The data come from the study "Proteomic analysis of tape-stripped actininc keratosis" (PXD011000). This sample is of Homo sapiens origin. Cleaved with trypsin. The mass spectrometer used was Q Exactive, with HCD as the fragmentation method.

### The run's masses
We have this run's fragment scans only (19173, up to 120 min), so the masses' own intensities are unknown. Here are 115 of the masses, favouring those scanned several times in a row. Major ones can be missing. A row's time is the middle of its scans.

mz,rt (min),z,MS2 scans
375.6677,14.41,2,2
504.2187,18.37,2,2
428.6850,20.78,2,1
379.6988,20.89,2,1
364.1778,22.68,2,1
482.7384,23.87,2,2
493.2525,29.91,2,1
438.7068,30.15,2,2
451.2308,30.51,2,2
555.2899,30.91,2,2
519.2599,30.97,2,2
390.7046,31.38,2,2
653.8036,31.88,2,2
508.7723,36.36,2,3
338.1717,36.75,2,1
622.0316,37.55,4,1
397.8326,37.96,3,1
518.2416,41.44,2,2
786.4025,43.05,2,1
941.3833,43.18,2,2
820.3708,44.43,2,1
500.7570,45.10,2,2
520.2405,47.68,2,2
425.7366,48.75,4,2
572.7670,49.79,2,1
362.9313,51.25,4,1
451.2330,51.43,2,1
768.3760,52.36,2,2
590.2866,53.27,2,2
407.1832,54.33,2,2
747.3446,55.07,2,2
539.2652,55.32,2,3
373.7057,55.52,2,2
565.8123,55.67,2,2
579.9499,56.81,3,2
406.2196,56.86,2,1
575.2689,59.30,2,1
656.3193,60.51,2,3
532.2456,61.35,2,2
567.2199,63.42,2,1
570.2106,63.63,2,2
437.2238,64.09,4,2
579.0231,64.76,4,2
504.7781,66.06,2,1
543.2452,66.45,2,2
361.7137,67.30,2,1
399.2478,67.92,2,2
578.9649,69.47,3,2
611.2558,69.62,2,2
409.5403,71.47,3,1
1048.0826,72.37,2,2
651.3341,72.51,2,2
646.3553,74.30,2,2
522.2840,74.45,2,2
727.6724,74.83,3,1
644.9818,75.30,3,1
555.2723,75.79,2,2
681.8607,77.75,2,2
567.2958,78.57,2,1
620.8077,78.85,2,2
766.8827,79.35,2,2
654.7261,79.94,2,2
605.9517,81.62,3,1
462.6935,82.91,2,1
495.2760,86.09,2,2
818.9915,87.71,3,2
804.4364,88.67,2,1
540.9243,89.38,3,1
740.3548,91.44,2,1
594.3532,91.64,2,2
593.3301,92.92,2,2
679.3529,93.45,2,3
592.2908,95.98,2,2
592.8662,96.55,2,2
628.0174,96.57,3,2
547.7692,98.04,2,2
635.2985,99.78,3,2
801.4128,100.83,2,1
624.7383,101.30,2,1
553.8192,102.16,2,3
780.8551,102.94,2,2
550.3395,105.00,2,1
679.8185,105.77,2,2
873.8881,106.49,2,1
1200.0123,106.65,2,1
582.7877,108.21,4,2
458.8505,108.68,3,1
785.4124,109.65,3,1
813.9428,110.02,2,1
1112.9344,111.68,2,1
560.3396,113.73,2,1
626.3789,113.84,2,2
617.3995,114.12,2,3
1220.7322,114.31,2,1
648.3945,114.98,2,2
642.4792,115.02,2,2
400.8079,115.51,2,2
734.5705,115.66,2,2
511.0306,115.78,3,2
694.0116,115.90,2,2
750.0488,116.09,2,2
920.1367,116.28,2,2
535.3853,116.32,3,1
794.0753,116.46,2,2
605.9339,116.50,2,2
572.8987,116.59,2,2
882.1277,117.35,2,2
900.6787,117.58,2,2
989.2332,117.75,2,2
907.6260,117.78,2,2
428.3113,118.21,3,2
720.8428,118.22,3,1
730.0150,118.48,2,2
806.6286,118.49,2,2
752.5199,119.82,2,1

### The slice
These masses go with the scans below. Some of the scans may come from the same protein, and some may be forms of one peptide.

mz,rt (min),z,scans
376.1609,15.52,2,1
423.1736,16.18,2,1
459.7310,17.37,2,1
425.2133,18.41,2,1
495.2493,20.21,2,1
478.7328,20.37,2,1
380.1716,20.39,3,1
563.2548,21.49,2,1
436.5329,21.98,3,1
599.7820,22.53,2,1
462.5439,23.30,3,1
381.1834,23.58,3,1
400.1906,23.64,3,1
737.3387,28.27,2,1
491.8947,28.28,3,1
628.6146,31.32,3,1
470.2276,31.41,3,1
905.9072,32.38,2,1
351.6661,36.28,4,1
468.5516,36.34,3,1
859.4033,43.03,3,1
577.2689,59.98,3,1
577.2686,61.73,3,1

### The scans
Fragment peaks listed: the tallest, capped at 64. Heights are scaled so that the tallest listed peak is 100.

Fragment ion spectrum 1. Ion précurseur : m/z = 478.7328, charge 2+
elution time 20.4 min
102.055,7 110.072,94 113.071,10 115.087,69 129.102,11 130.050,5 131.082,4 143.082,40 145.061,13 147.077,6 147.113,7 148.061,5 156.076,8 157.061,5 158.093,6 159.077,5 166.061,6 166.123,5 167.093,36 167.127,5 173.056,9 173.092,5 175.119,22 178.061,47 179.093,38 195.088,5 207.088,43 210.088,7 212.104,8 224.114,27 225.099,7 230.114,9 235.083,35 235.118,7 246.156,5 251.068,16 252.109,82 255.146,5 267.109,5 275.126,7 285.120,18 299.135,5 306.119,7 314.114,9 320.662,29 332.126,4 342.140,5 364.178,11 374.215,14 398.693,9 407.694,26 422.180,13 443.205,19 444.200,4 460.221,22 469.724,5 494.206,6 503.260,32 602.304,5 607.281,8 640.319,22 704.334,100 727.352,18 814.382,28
Ranking:
1) AASSHEQAR - 99%
Fragment matches:
m/z 102.055: imm(E)
m/z 110.072: imm(H)
m/z 115.087: a2
m/z 131.082: AS-CO internal
m/z 143.082: b2
m/z 158.093: y1-NH3
m/z 159.077: AS internal
m/z 175.119: y1
m/z 207.088: SH-H2O internal
m/z 212.104: b3-H2O
m/z 225.099: SH internal
m/z 230.114: b3
m/z 246.156: y2
m/z 267.109: HE internal
m/z 299.135: b4-H2O
m/z 320.662: y5^2
m/z 364.178: y6^2
m/z 374.215: y3
m/z 398.693: y7-H2O^2
m/z 407.694: y7^2
m/z 469.724: precursor-H2O^2
m/z 503.260: y4
m/z 640.319: y5
m/z 727.352: y6
m/z 814.382: y7

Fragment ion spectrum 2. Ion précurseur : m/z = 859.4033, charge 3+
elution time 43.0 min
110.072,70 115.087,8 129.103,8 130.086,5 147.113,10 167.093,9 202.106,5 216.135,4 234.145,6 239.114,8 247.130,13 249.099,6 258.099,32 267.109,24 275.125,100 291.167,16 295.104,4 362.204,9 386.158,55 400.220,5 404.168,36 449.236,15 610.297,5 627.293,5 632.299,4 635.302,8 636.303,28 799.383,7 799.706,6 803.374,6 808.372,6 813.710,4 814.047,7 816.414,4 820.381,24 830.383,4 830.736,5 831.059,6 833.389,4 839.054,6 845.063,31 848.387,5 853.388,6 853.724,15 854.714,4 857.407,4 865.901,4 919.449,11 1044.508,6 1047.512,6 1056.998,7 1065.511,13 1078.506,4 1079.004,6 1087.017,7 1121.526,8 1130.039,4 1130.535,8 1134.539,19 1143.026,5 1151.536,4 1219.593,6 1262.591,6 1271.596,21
Ranking:
1) HHEPSTRAGSSRHSQVGQGESAGSK as its M+2 isotope - 50%
2) HHEPSTRAGSSRHSQ(+0.98)VGQGESAGSK as its M+1 isotope - 40%
A deamidated peptide is hard to tell from a heavier isotope of the unmodified one.
Fragment matches (first sequence):
m/z 110.072: imm(H)
m/z 129.103: y1-H2O
m/z 130.086: y1-NH3
m/z 147.113: y1
m/z 216.135: y2-H2O
m/z 234.145: y2
m/z 239.114: HE-CO internal
m/z 247.130: a2
m/z 249.099: HE-H2O internal
m/z 267.109: HE internal
m/z 275.125: b2
m/z 291.167: y3
m/z 362.204: y4
m/z 386.158: b3-H2O
m/z 404.168: b3
m/z 449.236: y5
m/z 627.293: y13-H2O^2
m/z 635.302: y7
m/z 636.303: y13^2
m/z 820.381: y9
m/z 919.449: y10
m/z 1047.512: y11
m/z 1134.539: y12
m/z 1271.596: y13

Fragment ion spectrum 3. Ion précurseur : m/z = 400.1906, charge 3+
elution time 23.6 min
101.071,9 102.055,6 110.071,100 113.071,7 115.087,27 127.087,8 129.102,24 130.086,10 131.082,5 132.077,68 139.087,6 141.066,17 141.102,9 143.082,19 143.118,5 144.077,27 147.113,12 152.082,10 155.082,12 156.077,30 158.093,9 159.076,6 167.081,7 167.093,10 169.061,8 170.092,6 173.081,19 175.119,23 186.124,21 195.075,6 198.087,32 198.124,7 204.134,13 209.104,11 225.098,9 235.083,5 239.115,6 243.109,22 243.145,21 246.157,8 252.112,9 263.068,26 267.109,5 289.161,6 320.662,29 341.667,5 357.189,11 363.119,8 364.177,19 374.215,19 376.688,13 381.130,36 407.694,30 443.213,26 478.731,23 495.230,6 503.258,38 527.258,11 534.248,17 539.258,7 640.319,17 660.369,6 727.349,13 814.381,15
Relative to scan 1, this peptide measures about 242.10 Da heavier. The peaks in common include scan 1's y3, y4, y5, y5^2, y6, y6^2, y7 and y7^2.
Ranking:
1) GGQAASSHEQAR - 99%
Fragment matches:
m/z 101.071: imm(Q)
m/z 102.055: imm(E)
m/z 110.071: imm(H)
m/z 115.087: AA-CO internal
m/z 131.082: AS-CO internal
m/z 141.066: AS-H2O internal
m/z 143.082: AA internal
m/z 158.093: y1-NH3
m/z 159.076: AS internal
m/z 175.119: y1
m/z 225.098: b3-H2O
m/z 239.115: HE-CO internal
m/z 243.109: b3
m/z 246.157: y2
m/z 267.109: HE internal
m/z 320.662: y5^2
m/z 357.189: y3-NH3
m/z 364.177: y6^2
m/z 374.215: y3
m/z 407.694: y7^2
m/z 443.213: y8^2
m/z 478.731: y9^2
m/z 503.258: y4
m/z 534.248: y10-NH3^2
m/z 640.319: y5
m/z 727.349: y6
m/z 814.381: y7

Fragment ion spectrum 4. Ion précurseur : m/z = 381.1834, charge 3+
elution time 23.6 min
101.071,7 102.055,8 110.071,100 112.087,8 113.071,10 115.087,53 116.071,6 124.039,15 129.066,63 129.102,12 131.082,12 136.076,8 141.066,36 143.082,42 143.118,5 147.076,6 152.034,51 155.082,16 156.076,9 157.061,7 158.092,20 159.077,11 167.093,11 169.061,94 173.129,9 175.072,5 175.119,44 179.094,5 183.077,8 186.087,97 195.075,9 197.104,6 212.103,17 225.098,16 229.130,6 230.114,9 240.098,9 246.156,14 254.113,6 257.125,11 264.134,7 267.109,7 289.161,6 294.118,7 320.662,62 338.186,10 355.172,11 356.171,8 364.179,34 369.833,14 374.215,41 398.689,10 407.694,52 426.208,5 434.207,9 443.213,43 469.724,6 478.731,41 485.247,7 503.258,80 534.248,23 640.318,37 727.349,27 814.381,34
Against scan 3, the neutral mass is about 57.02 Da lighter. Shared peaks include scan 3's y5, y5^2, y6, y6^2, y7, y7^2, y8^2 and y9^2. Shifted by that mass: scan 3's b3 to 186.087 (b2 here).
Ranking:
1) GQAASSHEQAR - 99%
Fragment matches:
m/z 101.071: imm(Q)
m/z 102.055: imm(E)
m/z 110.071: imm(H)
m/z 112.087: imm(R-NH3)
m/z 115.087: AA-CO internal
m/z 131.082: AS-CO internal
m/z 141.066: AS-H2O internal
m/z 143.082: AA internal
m/z 147.076: SS-CO internal
m/z 157.061: SS-H2O internal
m/z 158.092: a2
m/z 159.077: AS internal
m/z 169.061: b2-NH3
m/z 175.072: SS internal
m/z 175.119: y1
m/z 186.087: b2
m/z 197.104: SH-CO internal
m/z 212.103: AAS-H2O internal
m/z 225.098: SH internal
m/z 229.130: a3
m/z 230.114: AAS internal
m/z 240.098: b3-NH3
m/z 246.156: y2
m/z 257.125: b3
m/z 267.109: HE internal
m/z 320.662: y5^2
m/z 355.172: y6-H2O^2
m/z 364.179: y6^2
m/z 374.215: y3
m/z 398.689: y7-H2O^2
m/z 407.694: y7^2
m/z 434.207: y8-H2O^2
m/z 443.213: y8^2
m/z 469.724: y9-H2O^2
m/z 478.731: y9^2
m/z 485.247: y4-H2O
m/z 503.258: y4
m/z 534.248: y10-NH3^2
m/z 640.318: y5
m/z 727.349: y6
m/z 814.381: y7

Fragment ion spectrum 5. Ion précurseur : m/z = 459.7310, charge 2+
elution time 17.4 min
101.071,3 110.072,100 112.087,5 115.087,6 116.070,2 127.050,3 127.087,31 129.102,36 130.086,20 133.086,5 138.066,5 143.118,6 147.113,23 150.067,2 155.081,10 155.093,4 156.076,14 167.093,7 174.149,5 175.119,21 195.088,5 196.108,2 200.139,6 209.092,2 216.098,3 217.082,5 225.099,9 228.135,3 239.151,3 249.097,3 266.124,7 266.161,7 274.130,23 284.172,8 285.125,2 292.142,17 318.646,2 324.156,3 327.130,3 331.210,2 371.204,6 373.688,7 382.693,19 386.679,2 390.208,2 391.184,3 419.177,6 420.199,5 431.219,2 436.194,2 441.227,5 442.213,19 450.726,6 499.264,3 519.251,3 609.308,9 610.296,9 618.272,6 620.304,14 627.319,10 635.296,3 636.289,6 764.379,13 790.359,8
Ranking:
1) GPHQQSHK - 99%
Fragment matches:
m/z 101.071: imm(Q)
m/z 110.072: imm(H)
m/z 127.087: a2
m/z 129.102: y1-H2O
m/z 130.086: y1-NH3
m/z 147.113: y1
m/z 155.081: b2
m/z 216.098: QS internal
m/z 225.099: SH internal
m/z 266.124: HQ internal
m/z 266.161: y2-H2O
m/z 274.130: b3-H2O
m/z 284.172: y2
m/z 292.142: b3
m/z 371.204: y3
m/z 373.688: y6-H2O^2
m/z 382.693: y6^2
m/z 386.679: b7^2
m/z 420.199: b4
m/z 431.219: y7^2
m/z 450.726: precursor-H2O^2
m/z 499.264: y4
m/z 609.308: y5-H2O
m/z 610.296: y5-NH3
m/z 627.319: y5
m/z 635.296: b6
m/z 764.379: y6

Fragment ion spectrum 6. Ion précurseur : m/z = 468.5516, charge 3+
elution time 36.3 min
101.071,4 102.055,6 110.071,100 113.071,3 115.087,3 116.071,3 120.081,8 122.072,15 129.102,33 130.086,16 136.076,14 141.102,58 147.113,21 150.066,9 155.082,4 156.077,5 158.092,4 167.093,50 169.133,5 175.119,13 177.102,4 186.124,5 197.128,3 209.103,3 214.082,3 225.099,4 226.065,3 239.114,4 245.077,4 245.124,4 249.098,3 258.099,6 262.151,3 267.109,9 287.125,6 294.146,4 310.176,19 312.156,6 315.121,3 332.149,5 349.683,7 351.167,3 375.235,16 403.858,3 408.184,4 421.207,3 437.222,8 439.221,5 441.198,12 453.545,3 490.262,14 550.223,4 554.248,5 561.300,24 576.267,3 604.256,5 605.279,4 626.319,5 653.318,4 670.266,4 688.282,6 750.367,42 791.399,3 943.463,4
Ranking:
1) (+57.02)-HHEASSHADISR - 60%
2) H(+57.02)HEASSHADISR - 20%
3) HH(+57.02)EASSHADISR - 5%
Positional isomers that this scan does not fully resolve.
Fragment matches (first sequence):
m/z 102.055: imm(E)
m/z 110.071: imm(H)
m/z 158.092: y1-NH3
m/z 167.093: a1
m/z 175.119: y1
m/z 245.124: y2-NH3
m/z 262.151: y2
m/z 332.149: b2
m/z 349.683: y6^2
m/z 375.235: y3
m/z 403.858: y11^3
m/z 490.262: y4
m/z 561.300: y5
m/z 605.279: y11^2
m/z 688.282: b6-H2O
m/z 943.463: y9

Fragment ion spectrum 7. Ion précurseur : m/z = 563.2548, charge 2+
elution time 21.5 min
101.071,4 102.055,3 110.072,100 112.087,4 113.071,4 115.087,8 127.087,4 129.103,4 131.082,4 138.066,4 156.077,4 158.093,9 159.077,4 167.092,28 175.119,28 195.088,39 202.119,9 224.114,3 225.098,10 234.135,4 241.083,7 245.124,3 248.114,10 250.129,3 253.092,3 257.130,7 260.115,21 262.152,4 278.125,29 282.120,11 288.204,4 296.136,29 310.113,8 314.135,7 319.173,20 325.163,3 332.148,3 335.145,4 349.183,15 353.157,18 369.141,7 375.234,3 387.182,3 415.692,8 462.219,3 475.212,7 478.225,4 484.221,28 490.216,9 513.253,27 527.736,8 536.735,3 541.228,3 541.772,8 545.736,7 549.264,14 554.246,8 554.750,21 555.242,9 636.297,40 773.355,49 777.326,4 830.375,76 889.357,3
Ranking:
1) ASHGHSAESSR - 99%
Fragment matches:
m/z 102.055: imm(E)
m/z 110.072: imm(H)
m/z 112.087: imm(R-NH3)
m/z 131.082: a2
m/z 158.093: y1-NH3
m/z 159.077: b2
m/z 167.092: HG-CO internal
m/z 175.119: y1
m/z 195.088: HG internal
m/z 225.098: SH internal
m/z 245.124: y2-NH3
m/z 262.152: y2
m/z 278.125: b3-H2O
m/z 282.120: SHG internal
m/z 296.136: b3
m/z 325.163: a4
m/z 332.148: HGH internal
m/z 335.145: b4-H2O
m/z 349.183: y3
m/z 353.157: b4
m/z 387.182: y7^2
m/z 415.692: y8^2
m/z 462.219: a5
m/z 475.212: y9-H2O^2
m/z 478.225: y4
m/z 484.221: y9^2
m/z 490.216: b5
m/z 527.736: y10^2
m/z 549.264: y5
m/z 554.246: precursor-H2O^2
m/z 636.297: y6
m/z 773.355: y7
m/z 777.326: b8
m/z 830.375: y8

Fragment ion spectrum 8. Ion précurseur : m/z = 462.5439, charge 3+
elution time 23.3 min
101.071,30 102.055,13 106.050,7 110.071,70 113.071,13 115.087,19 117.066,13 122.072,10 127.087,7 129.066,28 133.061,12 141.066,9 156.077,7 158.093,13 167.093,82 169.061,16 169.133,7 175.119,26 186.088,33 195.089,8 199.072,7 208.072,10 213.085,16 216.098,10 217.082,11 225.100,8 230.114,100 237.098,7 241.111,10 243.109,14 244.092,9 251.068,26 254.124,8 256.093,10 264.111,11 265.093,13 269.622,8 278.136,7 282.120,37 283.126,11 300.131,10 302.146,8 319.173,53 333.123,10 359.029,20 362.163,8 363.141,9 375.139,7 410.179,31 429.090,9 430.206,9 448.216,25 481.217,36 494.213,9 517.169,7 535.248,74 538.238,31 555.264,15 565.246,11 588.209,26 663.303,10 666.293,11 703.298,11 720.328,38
Ranking:
1) H(+57.02)SQAGQGQSEGSR - 55%
2) (+57.02)-HSQAGQGQSEGSR - 35%
Positional isomers that this scan does not fully resolve.
Fragment matches (first sequence):
m/z 101.071: imm(Q)
m/z 102.055: imm(E)
m/z 110.071: imm(H)
m/z 129.066: AG internal
m/z 158.093: y1-NH3
m/z 167.093: a1
m/z 175.119: y1
m/z 186.088: GQ internal
m/z 199.072: SE-H2O internal
m/z 216.098: y4-NH3^2
m/z 217.082: SE internal
m/z 241.111: b4^2
m/z 243.109: GQG internal
m/z 254.124: a2
m/z 264.111: b2-H2O
m/z 269.622: b5^2
m/z 282.120: b2
m/z 302.146: y3-NH3
m/z 319.173: y3
m/z 362.163: b7^2
m/z 410.179: b3
m/z 430.206: y4-H2O
m/z 448.216: y4
m/z 481.217: b4
m/z 535.248: y5
m/z 538.238: b5
m/z 663.303: y6
m/z 666.293: b6
m/z 703.298: y7-NH3
m/z 720.328: y7

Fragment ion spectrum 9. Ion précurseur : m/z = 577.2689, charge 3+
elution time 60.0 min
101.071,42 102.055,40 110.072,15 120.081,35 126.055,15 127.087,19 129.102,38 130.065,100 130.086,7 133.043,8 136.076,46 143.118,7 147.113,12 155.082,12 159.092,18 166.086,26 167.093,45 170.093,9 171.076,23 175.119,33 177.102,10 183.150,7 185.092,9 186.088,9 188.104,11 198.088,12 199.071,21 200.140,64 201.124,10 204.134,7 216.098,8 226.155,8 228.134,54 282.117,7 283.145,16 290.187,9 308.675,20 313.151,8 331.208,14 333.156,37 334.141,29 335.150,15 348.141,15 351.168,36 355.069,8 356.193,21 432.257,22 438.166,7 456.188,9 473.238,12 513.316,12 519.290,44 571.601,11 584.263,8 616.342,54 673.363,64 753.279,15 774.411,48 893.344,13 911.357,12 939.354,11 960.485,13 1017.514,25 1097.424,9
Ranking:
1) QSESSH(+57.02)GWTGPSTGVR - 55%
2) QSE(+57.02)SSHGWTGPSTGVR - 15%
Positional isomers that this scan does not fully resolve.
Fragment matches (first sequence):
m/z 101.071: a1
m/z 102.055: imm(E)
m/z 110.072: imm(H)
m/z 159.092: imm(W)
m/z 175.119: y1
m/z 188.104: a2
m/z 198.088: b2-H2O
m/z 199.071: b2-NH3
m/z 216.098: b2
m/z 308.675: y6^2
m/z 331.208: y3
m/z 348.141: b6-H2O^2
m/z 432.257: y4
m/z 519.290: y5
m/z 616.342: y6
m/z 673.363: y7
m/z 753.279: b7-NH3
m/z 774.411: y8
m/z 939.354: b8-NH3
m/z 960.485: y9
m/z 1017.514: y10
m/z 1097.424: b10-NH3

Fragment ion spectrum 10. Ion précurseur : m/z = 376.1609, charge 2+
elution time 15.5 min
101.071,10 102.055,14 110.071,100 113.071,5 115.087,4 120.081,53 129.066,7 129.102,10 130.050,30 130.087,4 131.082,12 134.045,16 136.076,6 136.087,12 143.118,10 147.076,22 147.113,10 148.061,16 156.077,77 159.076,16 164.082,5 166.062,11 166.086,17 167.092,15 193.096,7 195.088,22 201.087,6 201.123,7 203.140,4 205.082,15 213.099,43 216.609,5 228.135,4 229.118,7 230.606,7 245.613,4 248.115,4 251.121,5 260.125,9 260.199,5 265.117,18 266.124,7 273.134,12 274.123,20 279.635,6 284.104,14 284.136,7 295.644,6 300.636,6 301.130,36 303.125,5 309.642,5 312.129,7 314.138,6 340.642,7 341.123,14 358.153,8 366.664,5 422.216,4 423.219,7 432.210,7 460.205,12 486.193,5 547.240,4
Ranking:
1) AGHGHSAD - 98%
Fragment matches:
m/z 101.071: a2
m/z 110.071: imm(H)
m/z 129.066: b2
m/z 134.045: y1
m/z 205.082: y2
m/z 230.606: b5^2
m/z 248.115: b3-H2O
m/z 265.117: b6-H2O^2
m/z 266.124: b3
m/z 274.123: b6^2
m/z 300.636: b7-H2O^2
m/z 303.125: y6-H2O^2
m/z 309.642: b7^2
m/z 312.129: y6^2
m/z 340.642: y7^2
m/z 432.210: a5
m/z 460.205: b5
m/z 486.193: y5
m/z 547.240: b6

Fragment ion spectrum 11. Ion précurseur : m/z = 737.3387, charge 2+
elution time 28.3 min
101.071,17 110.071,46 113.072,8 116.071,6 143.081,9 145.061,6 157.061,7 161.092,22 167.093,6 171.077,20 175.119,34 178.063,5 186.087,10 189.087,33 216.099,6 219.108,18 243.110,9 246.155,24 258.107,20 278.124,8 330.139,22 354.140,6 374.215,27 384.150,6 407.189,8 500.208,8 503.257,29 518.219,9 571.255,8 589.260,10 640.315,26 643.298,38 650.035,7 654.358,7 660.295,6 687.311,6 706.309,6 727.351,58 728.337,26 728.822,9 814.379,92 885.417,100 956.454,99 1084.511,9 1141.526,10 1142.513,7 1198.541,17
Against scan 3, the neutral mass is about 275.11 Da heavier. Shared peaks include scan 3's y1, y2, y3, y4, y5, y6 and y7. Shifted by that mass: scan 3's b3 to 518.219 (b6 here).
Ranking:
1) TSSGGQAASSHEQAR - 99%
Fragment matches:
m/z 101.071: imm(Q)
m/z 110.071: imm(H)
m/z 143.081: AA internal
m/z 145.061: SG internal
m/z 161.092: a2
m/z 171.077: b2-H2O
m/z 175.119: y1
m/z 186.087: GQ internal
m/z 189.087: b2
m/z 243.110: GGQ internal
m/z 246.155: y2
m/z 258.107: b3-H2O
m/z 330.139: SGGQ internal
m/z 354.140: SHE internal
m/z 374.215: y3
m/z 500.208: b6-H2O
m/z 503.257: y4
m/z 518.219: b6
m/z 589.260: b7
m/z 640.315: y5
m/z 643.298: y13^2
m/z 660.295: b8
m/z 727.351: y6
m/z 728.337: precursor-H2O^2
m/z 728.822: precursor-NH3^2
m/z 814.379: y7
m/z 885.417: y8
m/z 956.454: y9
m/z 1084.511: y10
m/z 1141.526: y11

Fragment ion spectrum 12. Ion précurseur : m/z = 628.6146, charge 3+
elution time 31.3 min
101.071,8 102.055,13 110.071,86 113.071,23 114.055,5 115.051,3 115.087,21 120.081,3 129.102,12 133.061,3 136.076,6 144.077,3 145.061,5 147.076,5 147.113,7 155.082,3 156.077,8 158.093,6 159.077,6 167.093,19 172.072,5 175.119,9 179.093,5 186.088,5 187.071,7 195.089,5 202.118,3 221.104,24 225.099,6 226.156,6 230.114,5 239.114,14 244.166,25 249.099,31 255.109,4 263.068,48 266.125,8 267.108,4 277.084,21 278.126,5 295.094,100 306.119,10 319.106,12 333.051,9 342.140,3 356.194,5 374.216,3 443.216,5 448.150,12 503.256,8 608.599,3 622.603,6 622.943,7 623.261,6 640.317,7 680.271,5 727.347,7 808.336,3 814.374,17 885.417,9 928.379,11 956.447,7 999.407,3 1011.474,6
Ranking:
1) HTQN(+0.98)SSSGQAASSHEQAR - 40%
2) HTQNSSSGQ(+0.98)AASSHEQAR - 30%
3) HTQ(+0.98)NSSSGQAASSHEQAR - 25%
Positional isomers that this scan does not fully resolve.
Fragment matches (first sequence):
m/z 101.071: imm(Q)
m/z 102.055: imm(E)
m/z 110.071: imm(H)
m/z 158.093: y1-NH3
m/z 175.119: y1
m/z 221.104: b2-H2O
m/z 230.114: AAS internal
m/z 239.114: b2
m/z 374.216: y3
m/z 443.216: y8^2
m/z 503.256: y4
m/z 622.603: precursor-H2O^3
m/z 622.943: precursor-NH3^3
m/z 640.317: y5
m/z 727.347: y6
m/z 814.374: y7
m/z 885.417: y8
m/z 928.379: b9
m/z 956.447: y9
m/z 999.407: b10

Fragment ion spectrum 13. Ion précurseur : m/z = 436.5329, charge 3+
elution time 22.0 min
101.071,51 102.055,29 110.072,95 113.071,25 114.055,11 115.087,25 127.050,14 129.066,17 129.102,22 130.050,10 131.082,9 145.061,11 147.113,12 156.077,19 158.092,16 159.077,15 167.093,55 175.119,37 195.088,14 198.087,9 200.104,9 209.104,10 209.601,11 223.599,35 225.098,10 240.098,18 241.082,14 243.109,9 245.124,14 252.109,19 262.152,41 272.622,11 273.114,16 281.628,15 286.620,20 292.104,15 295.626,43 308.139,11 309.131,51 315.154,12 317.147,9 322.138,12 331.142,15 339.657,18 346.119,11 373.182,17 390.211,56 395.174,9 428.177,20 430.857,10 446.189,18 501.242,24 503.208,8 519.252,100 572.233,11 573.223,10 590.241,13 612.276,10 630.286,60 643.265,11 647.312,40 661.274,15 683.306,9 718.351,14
Ranking:
1) (+57.02)-NHHGSAQEQSR - 75%
Fragment matches:
m/z 101.071: imm(Q)
m/z 102.055: imm(E)
m/z 110.072: imm(H)
m/z 127.050: GS-H2O internal
m/z 131.082: SA-CO internal
m/z 145.061: GS internal
m/z 158.092: y1-NH3
m/z 159.077: SA internal
m/z 167.093: HG-CO internal
m/z 175.119: y1
m/z 195.088: HG internal
m/z 200.104: AQ internal
m/z 223.599: b3^2
m/z 245.124: y2-NH3
m/z 252.109: b4^2
m/z 262.152: y2
m/z 286.620: b5-H2O^2
m/z 292.104: b2-NH3
m/z 295.626: b5^2
m/z 309.131: b2
m/z 315.154: y5-H2O^2
m/z 322.138: b6-H2O^2
m/z 331.142: b6^2
m/z 373.182: y3-NH3
m/z 390.211: y3
m/z 395.174: b7^2
m/z 428.177: b3-H2O
m/z 430.857: precursor-NH3^3
m/z 446.189: b3
m/z 501.242: y4-H2O
m/z 503.208: b4
m/z 519.252: y4
m/z 572.233: b5-H2O
m/z 573.223: b5-NH3
m/z 590.241: b5
m/z 630.286: y5-NH3
m/z 643.265: b6-H2O
m/z 647.312: y5
m/z 661.274: b6
m/z 718.351: y6

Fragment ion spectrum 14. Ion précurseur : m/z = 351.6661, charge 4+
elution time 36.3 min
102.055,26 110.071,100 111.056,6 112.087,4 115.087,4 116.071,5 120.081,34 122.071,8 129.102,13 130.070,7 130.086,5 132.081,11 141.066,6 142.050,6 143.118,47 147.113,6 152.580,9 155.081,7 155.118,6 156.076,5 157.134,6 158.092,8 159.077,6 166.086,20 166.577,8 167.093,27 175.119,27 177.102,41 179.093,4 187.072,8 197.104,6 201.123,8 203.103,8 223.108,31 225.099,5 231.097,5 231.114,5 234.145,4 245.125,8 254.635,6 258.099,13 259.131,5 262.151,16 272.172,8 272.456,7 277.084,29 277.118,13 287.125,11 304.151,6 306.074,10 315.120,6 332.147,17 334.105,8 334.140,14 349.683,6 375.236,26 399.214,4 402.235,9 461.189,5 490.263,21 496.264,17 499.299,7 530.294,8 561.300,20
Ranking:
1) (+57.02)-HHEASSHADISR - 45%
2) HH(+57.02)EASSHADISR - 15%
3) H(+57.02)HEASSHADISR - 15%
Positional isomers that this scan does not fully resolve.
Fragment matches (first sequence):
m/z 102.055: imm(E)
m/z 110.071: imm(H)
m/z 112.087: imm(R-NH3)
m/z 158.092: y1-NH3
m/z 166.577: b2^2
m/z 167.093: a1
m/z 175.119: y1
m/z 231.097: b3^2
m/z 245.125: y2-NH3
m/z 262.151: y2
m/z 304.151: a2
m/z 332.147: b2
m/z 349.683: y6^2
m/z 375.236: y3
m/z 461.189: b3
m/z 490.263: y4
m/z 561.300: y5

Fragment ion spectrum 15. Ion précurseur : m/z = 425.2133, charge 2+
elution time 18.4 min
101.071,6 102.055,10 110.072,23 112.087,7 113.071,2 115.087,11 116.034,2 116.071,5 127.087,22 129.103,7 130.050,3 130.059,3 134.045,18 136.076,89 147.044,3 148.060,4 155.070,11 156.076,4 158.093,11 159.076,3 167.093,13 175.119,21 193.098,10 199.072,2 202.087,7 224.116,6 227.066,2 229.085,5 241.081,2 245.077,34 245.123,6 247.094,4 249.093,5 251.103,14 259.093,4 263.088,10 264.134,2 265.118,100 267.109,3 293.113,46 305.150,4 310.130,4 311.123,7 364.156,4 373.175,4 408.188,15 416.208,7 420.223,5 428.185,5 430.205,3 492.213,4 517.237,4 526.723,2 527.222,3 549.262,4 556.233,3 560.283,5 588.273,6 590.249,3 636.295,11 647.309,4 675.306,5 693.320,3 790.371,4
Ranking:
1) (+57.02)-RSESASR - 30%
Fragment matches:
m/z 102.055: imm(E)
m/z 112.087: imm(R-NH3)
m/z 158.093: y1-NH3
m/z 175.119: y1
m/z 245.123: y2-NH3
m/z 416.208: precursor-H2O^2
m/z 420.223: y4
m/z 430.205: b3
m/z 517.237: b4
m/z 549.262: y5
m/z 560.283: a5
m/z 588.273: b5
m/z 636.295: y6
m/z 647.309: a6
m/z 675.306: b6

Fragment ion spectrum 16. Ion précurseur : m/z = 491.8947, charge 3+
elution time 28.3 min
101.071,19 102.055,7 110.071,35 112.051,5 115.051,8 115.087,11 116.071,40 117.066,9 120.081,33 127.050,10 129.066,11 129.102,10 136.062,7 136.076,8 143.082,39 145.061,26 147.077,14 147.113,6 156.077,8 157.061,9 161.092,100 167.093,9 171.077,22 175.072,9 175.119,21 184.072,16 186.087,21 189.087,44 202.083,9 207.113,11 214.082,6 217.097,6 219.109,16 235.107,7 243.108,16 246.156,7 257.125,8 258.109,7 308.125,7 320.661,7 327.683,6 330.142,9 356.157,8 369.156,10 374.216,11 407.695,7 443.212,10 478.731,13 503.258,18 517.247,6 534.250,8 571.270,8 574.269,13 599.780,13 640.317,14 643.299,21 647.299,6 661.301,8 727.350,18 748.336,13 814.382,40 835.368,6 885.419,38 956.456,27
Same neutral mass as scan 11, at another charge and at about the same time. The peaks in common include that scan's y3, y4, y5, y6, y7, y8, y9 and y13^2.
Ranking:
1) TSSGGQAASSHEQAR - 99%
Fragment matches:
m/z 101.071: imm(Q)
m/z 102.055: imm(E)
m/z 110.071: imm(H)
m/z 115.051: GG internal
m/z 115.087: AA-CO internal
m/z 117.066: SG-CO internal
m/z 127.050: SG-H2O internal
m/z 143.082: AA internal
m/z 145.061: SG internal
m/z 147.077: SS-CO internal
m/z 157.061: SS-H2O internal
m/z 161.092: a2
m/z 171.077: b2-H2O
m/z 175.072: SS internal
m/z 175.119: y1
m/z 184.072: SGG-H2O internal
m/z 186.087: GQ internal
m/z 189.087: b2
m/z 202.083: SGG internal
m/z 243.108: GGQ internal
m/z 246.156: y2
m/z 257.125: GQA internal
m/z 258.109: b3-H2O
m/z 320.661: y5^2
m/z 330.142: SGGQ internal
m/z 374.216: y3
m/z 407.695: y7^2
m/z 443.212: y8^2
m/z 478.731: y9^2
m/z 503.258: y4
m/z 534.250: y10-NH3^2
m/z 571.270: y11^2
m/z 599.780: y12^2
m/z 640.317: y5
m/z 643.299: y13^2
m/z 727.350: y6
m/z 814.382: y7
m/z 885.419: y8
m/z 956.456: y9

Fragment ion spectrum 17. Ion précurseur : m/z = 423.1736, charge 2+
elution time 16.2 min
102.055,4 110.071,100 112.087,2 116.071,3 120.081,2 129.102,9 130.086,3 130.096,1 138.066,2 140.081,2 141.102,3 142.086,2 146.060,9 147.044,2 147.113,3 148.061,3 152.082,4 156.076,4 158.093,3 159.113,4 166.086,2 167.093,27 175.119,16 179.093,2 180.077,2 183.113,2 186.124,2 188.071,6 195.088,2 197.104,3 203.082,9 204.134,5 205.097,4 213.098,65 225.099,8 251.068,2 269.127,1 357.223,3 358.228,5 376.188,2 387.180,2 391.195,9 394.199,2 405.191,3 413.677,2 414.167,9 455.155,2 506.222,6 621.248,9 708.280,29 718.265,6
Ranking:
1) HSDDSER - 98%
Fragment matches:
m/z 102.055: imm(E)
m/z 110.071: imm(H)
m/z 112.087: imm(R-NH3)
m/z 158.093: y1-NH3
m/z 175.119: y1
m/z 197.104: a2
m/z 225.099: b2
m/z 391.195: y3
m/z 414.167: precursor-H2O^2
m/z 455.155: b4
m/z 506.222: y4
m/z 621.248: y5
m/z 708.280: y6

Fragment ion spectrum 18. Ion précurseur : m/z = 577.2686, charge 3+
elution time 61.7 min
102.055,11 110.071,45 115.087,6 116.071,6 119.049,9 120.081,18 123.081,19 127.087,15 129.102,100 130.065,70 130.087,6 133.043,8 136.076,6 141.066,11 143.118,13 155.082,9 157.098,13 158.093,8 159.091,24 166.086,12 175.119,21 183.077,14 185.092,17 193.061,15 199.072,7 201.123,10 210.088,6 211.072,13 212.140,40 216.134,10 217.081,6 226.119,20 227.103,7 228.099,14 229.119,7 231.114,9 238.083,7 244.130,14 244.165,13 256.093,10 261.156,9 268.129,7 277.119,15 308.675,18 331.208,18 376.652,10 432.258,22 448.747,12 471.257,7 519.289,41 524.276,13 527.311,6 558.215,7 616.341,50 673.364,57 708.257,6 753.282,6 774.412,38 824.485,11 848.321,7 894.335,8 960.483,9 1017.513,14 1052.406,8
Ranking:
1) (+57.02)-QSESSHGWTGPSTGVR - 55%
2) QSE(+57.02)SSHGWTGPSTGVR - 5%
3) QSESSH(+57.02)GWTGPSTGVR - 5%
Positional isomers that this scan does not fully resolve.
Fragment matches (first sequence):
m/z 102.055: imm(E)
m/z 110.071: imm(H)
m/z 158.093: a1
m/z 159.091: imm(W)
m/z 175.119: y1
m/z 256.093: b2-NH3
m/z 308.675: y6^2
m/z 331.208: y3
m/z 376.652: b7-H2O^2
m/z 432.258: y4
m/z 519.289: y5
m/z 558.215: b5-H2O
m/z 616.341: y6
m/z 673.364: y7
m/z 753.282: b7-NH3
m/z 774.412: y8
m/z 960.483: y9
m/z 1017.513: y10

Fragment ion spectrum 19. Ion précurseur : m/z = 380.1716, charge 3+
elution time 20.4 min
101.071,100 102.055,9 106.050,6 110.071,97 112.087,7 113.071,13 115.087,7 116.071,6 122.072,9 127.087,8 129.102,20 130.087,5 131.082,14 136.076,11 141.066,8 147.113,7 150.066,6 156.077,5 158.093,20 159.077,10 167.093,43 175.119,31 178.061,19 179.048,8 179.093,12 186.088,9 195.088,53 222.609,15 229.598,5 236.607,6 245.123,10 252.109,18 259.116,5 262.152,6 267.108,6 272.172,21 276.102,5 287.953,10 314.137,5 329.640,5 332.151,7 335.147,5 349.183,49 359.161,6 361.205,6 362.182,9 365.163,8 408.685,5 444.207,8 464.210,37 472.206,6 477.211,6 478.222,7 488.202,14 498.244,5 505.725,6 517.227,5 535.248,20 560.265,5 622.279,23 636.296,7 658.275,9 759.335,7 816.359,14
Ranking:
1) (+57.02)-AGHGHSADSSR - 85%
Fragment matches:
m/z 101.071: a1
m/z 110.071: imm(H)
m/z 112.087: imm(R-NH3)
m/z 131.082: SA-CO internal
m/z 141.066: SA-H2O internal
m/z 158.093: a2
m/z 159.077: SA internal
m/z 167.093: GH-CO internal
m/z 175.119: y1
m/z 186.088: b2
m/z 195.088: GH internal
m/z 245.123: y2-NH3
m/z 252.109: GHG internal
m/z 259.116: b5^2
m/z 262.152: y2
m/z 349.183: y3
m/z 408.685: y8^2
m/z 464.210: y4
m/z 477.211: y9^2
m/z 505.725: y10^2
m/z 517.227: b5
m/z 535.248: y5
m/z 622.279: y6
m/z 759.335: y7
m/z 816.359: y8

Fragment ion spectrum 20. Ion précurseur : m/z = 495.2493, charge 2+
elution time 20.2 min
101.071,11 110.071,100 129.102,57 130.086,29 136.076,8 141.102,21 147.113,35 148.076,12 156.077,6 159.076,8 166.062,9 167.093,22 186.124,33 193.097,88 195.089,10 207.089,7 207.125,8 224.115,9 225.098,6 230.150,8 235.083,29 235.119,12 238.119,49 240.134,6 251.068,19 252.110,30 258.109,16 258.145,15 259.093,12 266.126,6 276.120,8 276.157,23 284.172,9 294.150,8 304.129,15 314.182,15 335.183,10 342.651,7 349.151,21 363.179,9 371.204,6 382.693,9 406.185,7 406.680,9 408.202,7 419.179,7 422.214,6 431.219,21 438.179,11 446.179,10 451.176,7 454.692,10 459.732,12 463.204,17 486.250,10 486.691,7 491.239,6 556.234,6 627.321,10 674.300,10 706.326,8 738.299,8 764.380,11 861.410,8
Against scan 5, this peptide measures about 71.04 Da heavier. Recurring here: scan 5's y1, y2, y3, y5, y6, y6^2 and y7^2. Moved by the same mass: that scan's b3 to 363.179 (b4 here), b4 to 491.239 (b5 here), b6 to 706.326 (b7 here).
Ranking:
1) AGPHQQSHK - 99%
Fragment matches:
m/z 101.071: a2
m/z 110.071: imm(H)
m/z 129.102: y1-H2O
m/z 130.086: y1-NH3
m/z 147.113: y1
m/z 284.172: y2
m/z 335.183: a4
m/z 363.179: b4
m/z 371.204: y3
m/z 382.693: y6^2
m/z 422.214: y7-H2O^2
m/z 431.219: y7^2
m/z 459.732: y8^2
m/z 491.239: b5
m/z 627.321: y5
m/z 706.326: b7
m/z 764.380: y6

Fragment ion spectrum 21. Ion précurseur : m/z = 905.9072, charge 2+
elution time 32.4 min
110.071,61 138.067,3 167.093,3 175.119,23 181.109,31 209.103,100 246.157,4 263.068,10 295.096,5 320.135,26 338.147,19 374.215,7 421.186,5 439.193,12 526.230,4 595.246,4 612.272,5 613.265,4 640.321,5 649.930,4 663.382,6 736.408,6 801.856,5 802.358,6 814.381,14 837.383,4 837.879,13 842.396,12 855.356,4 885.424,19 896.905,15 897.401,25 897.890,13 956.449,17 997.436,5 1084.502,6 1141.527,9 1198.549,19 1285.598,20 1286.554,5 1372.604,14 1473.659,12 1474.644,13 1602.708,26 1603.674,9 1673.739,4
Compared with scan 11, the neutral mass is about 337.14 Da heavier. Shared peaks include that scan's y2, y3, y5, y7, y8, y9, y10 and y11. Moved by the same mass: scan 11's b2 to 526.230 (b5 here), b6 to 855.356 (b9 here), b8 to 997.436 (b11 here).
Ranking:
1) HAETSSGGQAASSHEQAR - 99%
Fragment matches:
m/z 110.071: imm(H)
m/z 175.119: y1
m/z 181.109: a2
m/z 209.103: b2
m/z 246.157: y2
m/z 320.135: b3-H2O
m/z 338.147: b3
m/z 374.215: y3
m/z 421.186: b4-H2O
m/z 439.193: b4
m/z 526.230: b5
m/z 595.246: b6-H2O
m/z 613.265: b6
m/z 640.321: y5
m/z 801.856: y16^2
m/z 802.358: y16^2 M+1
m/z 814.381: y7
m/z 837.383: y17^2
m/z 855.356: b9
m/z 885.424: y8
m/z 896.905: precursor-H2O^2
m/z 897.401: precursor-NH3^2
m/z 956.449: y9
m/z 997.436: b11
m/z 1084.502: y10
m/z 1141.527: y11
m/z 1198.549: y12
m/z 1285.598: y13
m/z 1372.604: y14
m/z 1473.659: y15
m/z 1602.708: y16
m/z 1673.739: y17

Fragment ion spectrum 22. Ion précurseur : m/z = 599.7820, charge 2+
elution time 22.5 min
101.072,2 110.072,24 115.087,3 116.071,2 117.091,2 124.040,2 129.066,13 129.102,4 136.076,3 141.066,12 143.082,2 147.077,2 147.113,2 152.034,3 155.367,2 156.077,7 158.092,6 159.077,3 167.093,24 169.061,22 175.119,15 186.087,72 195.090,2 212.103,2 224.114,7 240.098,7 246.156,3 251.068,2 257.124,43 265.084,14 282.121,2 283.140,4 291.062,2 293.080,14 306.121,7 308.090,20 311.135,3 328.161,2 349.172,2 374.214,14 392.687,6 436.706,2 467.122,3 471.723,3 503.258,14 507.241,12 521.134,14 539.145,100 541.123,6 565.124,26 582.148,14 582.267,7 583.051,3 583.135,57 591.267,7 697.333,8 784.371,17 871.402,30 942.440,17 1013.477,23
Compared with scan 4, this peptide measures about 57.02 Da heavier. Recurring here: that scan's b2, b3, y1, y2, y3 and y4. Shifted by that mass, divided by the ion's charge: scan 4's y5 to 697.333, y5^2 to 349.172, y6 to 784.371, y6^2 to 392.687, y7 to 871.402.
Ranking:
1) GQAASSH(+57.02)EQAR - 75%
Fragment matches:
m/z 101.072: imm(Q)
m/z 110.072: imm(H)
m/z 115.087: AA-CO internal
m/z 141.066: AS-H2O internal
m/z 143.082: AA internal
m/z 158.092: a2
m/z 159.077: AS internal
m/z 169.061: b2-NH3
m/z 175.119: y1
m/z 186.087: b2
m/z 240.098: b3-NH3
m/z 246.156: y2
m/z 257.124: b3
m/z 282.121: SH(+57.02) internal
m/z 311.135: b4-NH3
m/z 328.161: b4
m/z 349.172: y5^2
m/z 374.214: y3
m/z 392.687: y6^2
m/z 471.723: y8^2
m/z 503.258: y4
m/z 507.241: y9^2
m/z 591.267: precursor-NH3^2
m/z 697.333: y5
m/z 784.371: y6
m/z 871.402: y7
m/z 942.440: y8
m/z 1013.477: y9

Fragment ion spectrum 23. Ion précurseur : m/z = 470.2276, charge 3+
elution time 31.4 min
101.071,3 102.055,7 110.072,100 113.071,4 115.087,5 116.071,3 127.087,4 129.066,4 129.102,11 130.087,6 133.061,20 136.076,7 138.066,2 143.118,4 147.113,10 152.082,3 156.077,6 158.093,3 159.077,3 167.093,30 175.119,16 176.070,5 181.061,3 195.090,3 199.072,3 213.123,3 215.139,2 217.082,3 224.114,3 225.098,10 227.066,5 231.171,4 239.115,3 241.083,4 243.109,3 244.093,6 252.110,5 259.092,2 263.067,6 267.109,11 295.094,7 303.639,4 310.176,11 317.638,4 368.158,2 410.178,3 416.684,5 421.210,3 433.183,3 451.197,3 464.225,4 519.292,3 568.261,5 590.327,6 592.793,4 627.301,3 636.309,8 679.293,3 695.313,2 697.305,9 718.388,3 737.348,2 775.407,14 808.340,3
Ranking:
1) HSGTGH(+57.02)GQASSAVR - 70%
Fragment matches:
m/z 101.071: imm(Q)
m/z 110.072: imm(H)
m/z 158.093: y1-NH3
m/z 159.077: GT internal
m/z 175.119: y1
m/z 224.114: GH(+57.02)-CO internal
m/z 225.098: b2
m/z 252.110: GH(+57.02) internal
m/z 317.638: b6^2
m/z 410.178: b8^2
m/z 464.225: precursor-H2O^3
m/z 519.292: y5
m/z 590.327: y6
m/z 592.793: y12^2
m/z 627.301: y13-H2O^2
m/z 636.309: y13^2
m/z 718.388: y7
m/z 775.407: y8

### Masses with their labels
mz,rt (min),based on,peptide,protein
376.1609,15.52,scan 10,AGHGHSAD,FLG
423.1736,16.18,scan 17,HSDDSER,FLG
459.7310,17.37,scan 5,GPHQQSHK,FLG
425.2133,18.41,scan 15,(+57.02)-RSESASR (only a guess),"FLG, if the peptide is right"
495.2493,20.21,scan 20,AGPHQQSHK,FLG
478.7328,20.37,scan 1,AASSHEQAR,FLG
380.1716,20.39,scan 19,(+57.02)-AGHGHSADSSR,FLG
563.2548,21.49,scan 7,ASHGHSAESSR,FLG
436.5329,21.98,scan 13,(+57.02)-NHHGSAQEQSR (uncertain),"FLG, if the peptide is right"
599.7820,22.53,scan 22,GQAASSH(+57.02)EQAR (uncertain),"FLG, if the peptide is right"
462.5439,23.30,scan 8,H(+57.02)SQAGQGQSEGSR (site uncertain),FLG
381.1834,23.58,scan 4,GQAASSHEQAR,FLG
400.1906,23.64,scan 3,GGQAASSHEQAR,FLG
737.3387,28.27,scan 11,TSSGGQAASSHEQAR,FLG
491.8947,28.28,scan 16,TSSGGQAASSHEQAR,FLG
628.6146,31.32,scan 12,HTQN(+0.98)SSSGQAASSHEQAR (site uncertain),FLG
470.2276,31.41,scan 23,HSGTGH(+57.02)GQASSAVR (uncertain),"FLG, if the peptide is right"
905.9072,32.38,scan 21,HAETSSGGQAASSHEQAR,FLG
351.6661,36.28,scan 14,(+57.02)-HHEASSHADISR (only a guess),"FLG, if the peptide is right"
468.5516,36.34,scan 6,(+57.02)-HHEASSHADISR (site uncertain),FLG
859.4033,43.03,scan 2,HHEPSTRAGSSRHSQVGQGESAGSK as its M+2 isotope (uncertain),FLG
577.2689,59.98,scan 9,QSESSH(+57.02)GWTGPSTGVR (uncertain),"FLG, if the peptide is right"
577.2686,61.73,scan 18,(+57.02)-QSESSHGWTGPSTGVR (uncertain),"FLG, if the peptide is right"

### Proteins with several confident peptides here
- Scans 1, 2, 3, 4, 5, 6, 7, 8, 10, 11, 12, 16, 17, 19, 20 and 21: 15 peptides of Filaggrin (FLG, P20930). These scans cover residues 668-678, 684-701, 913-937, 1009-1026, 1279-1285, 1416-1424, 1561-1585 and 1641-1651 of its 4061 residues. Scans 9, 13, 14, 15, 18, 22 and 23 may belong here too.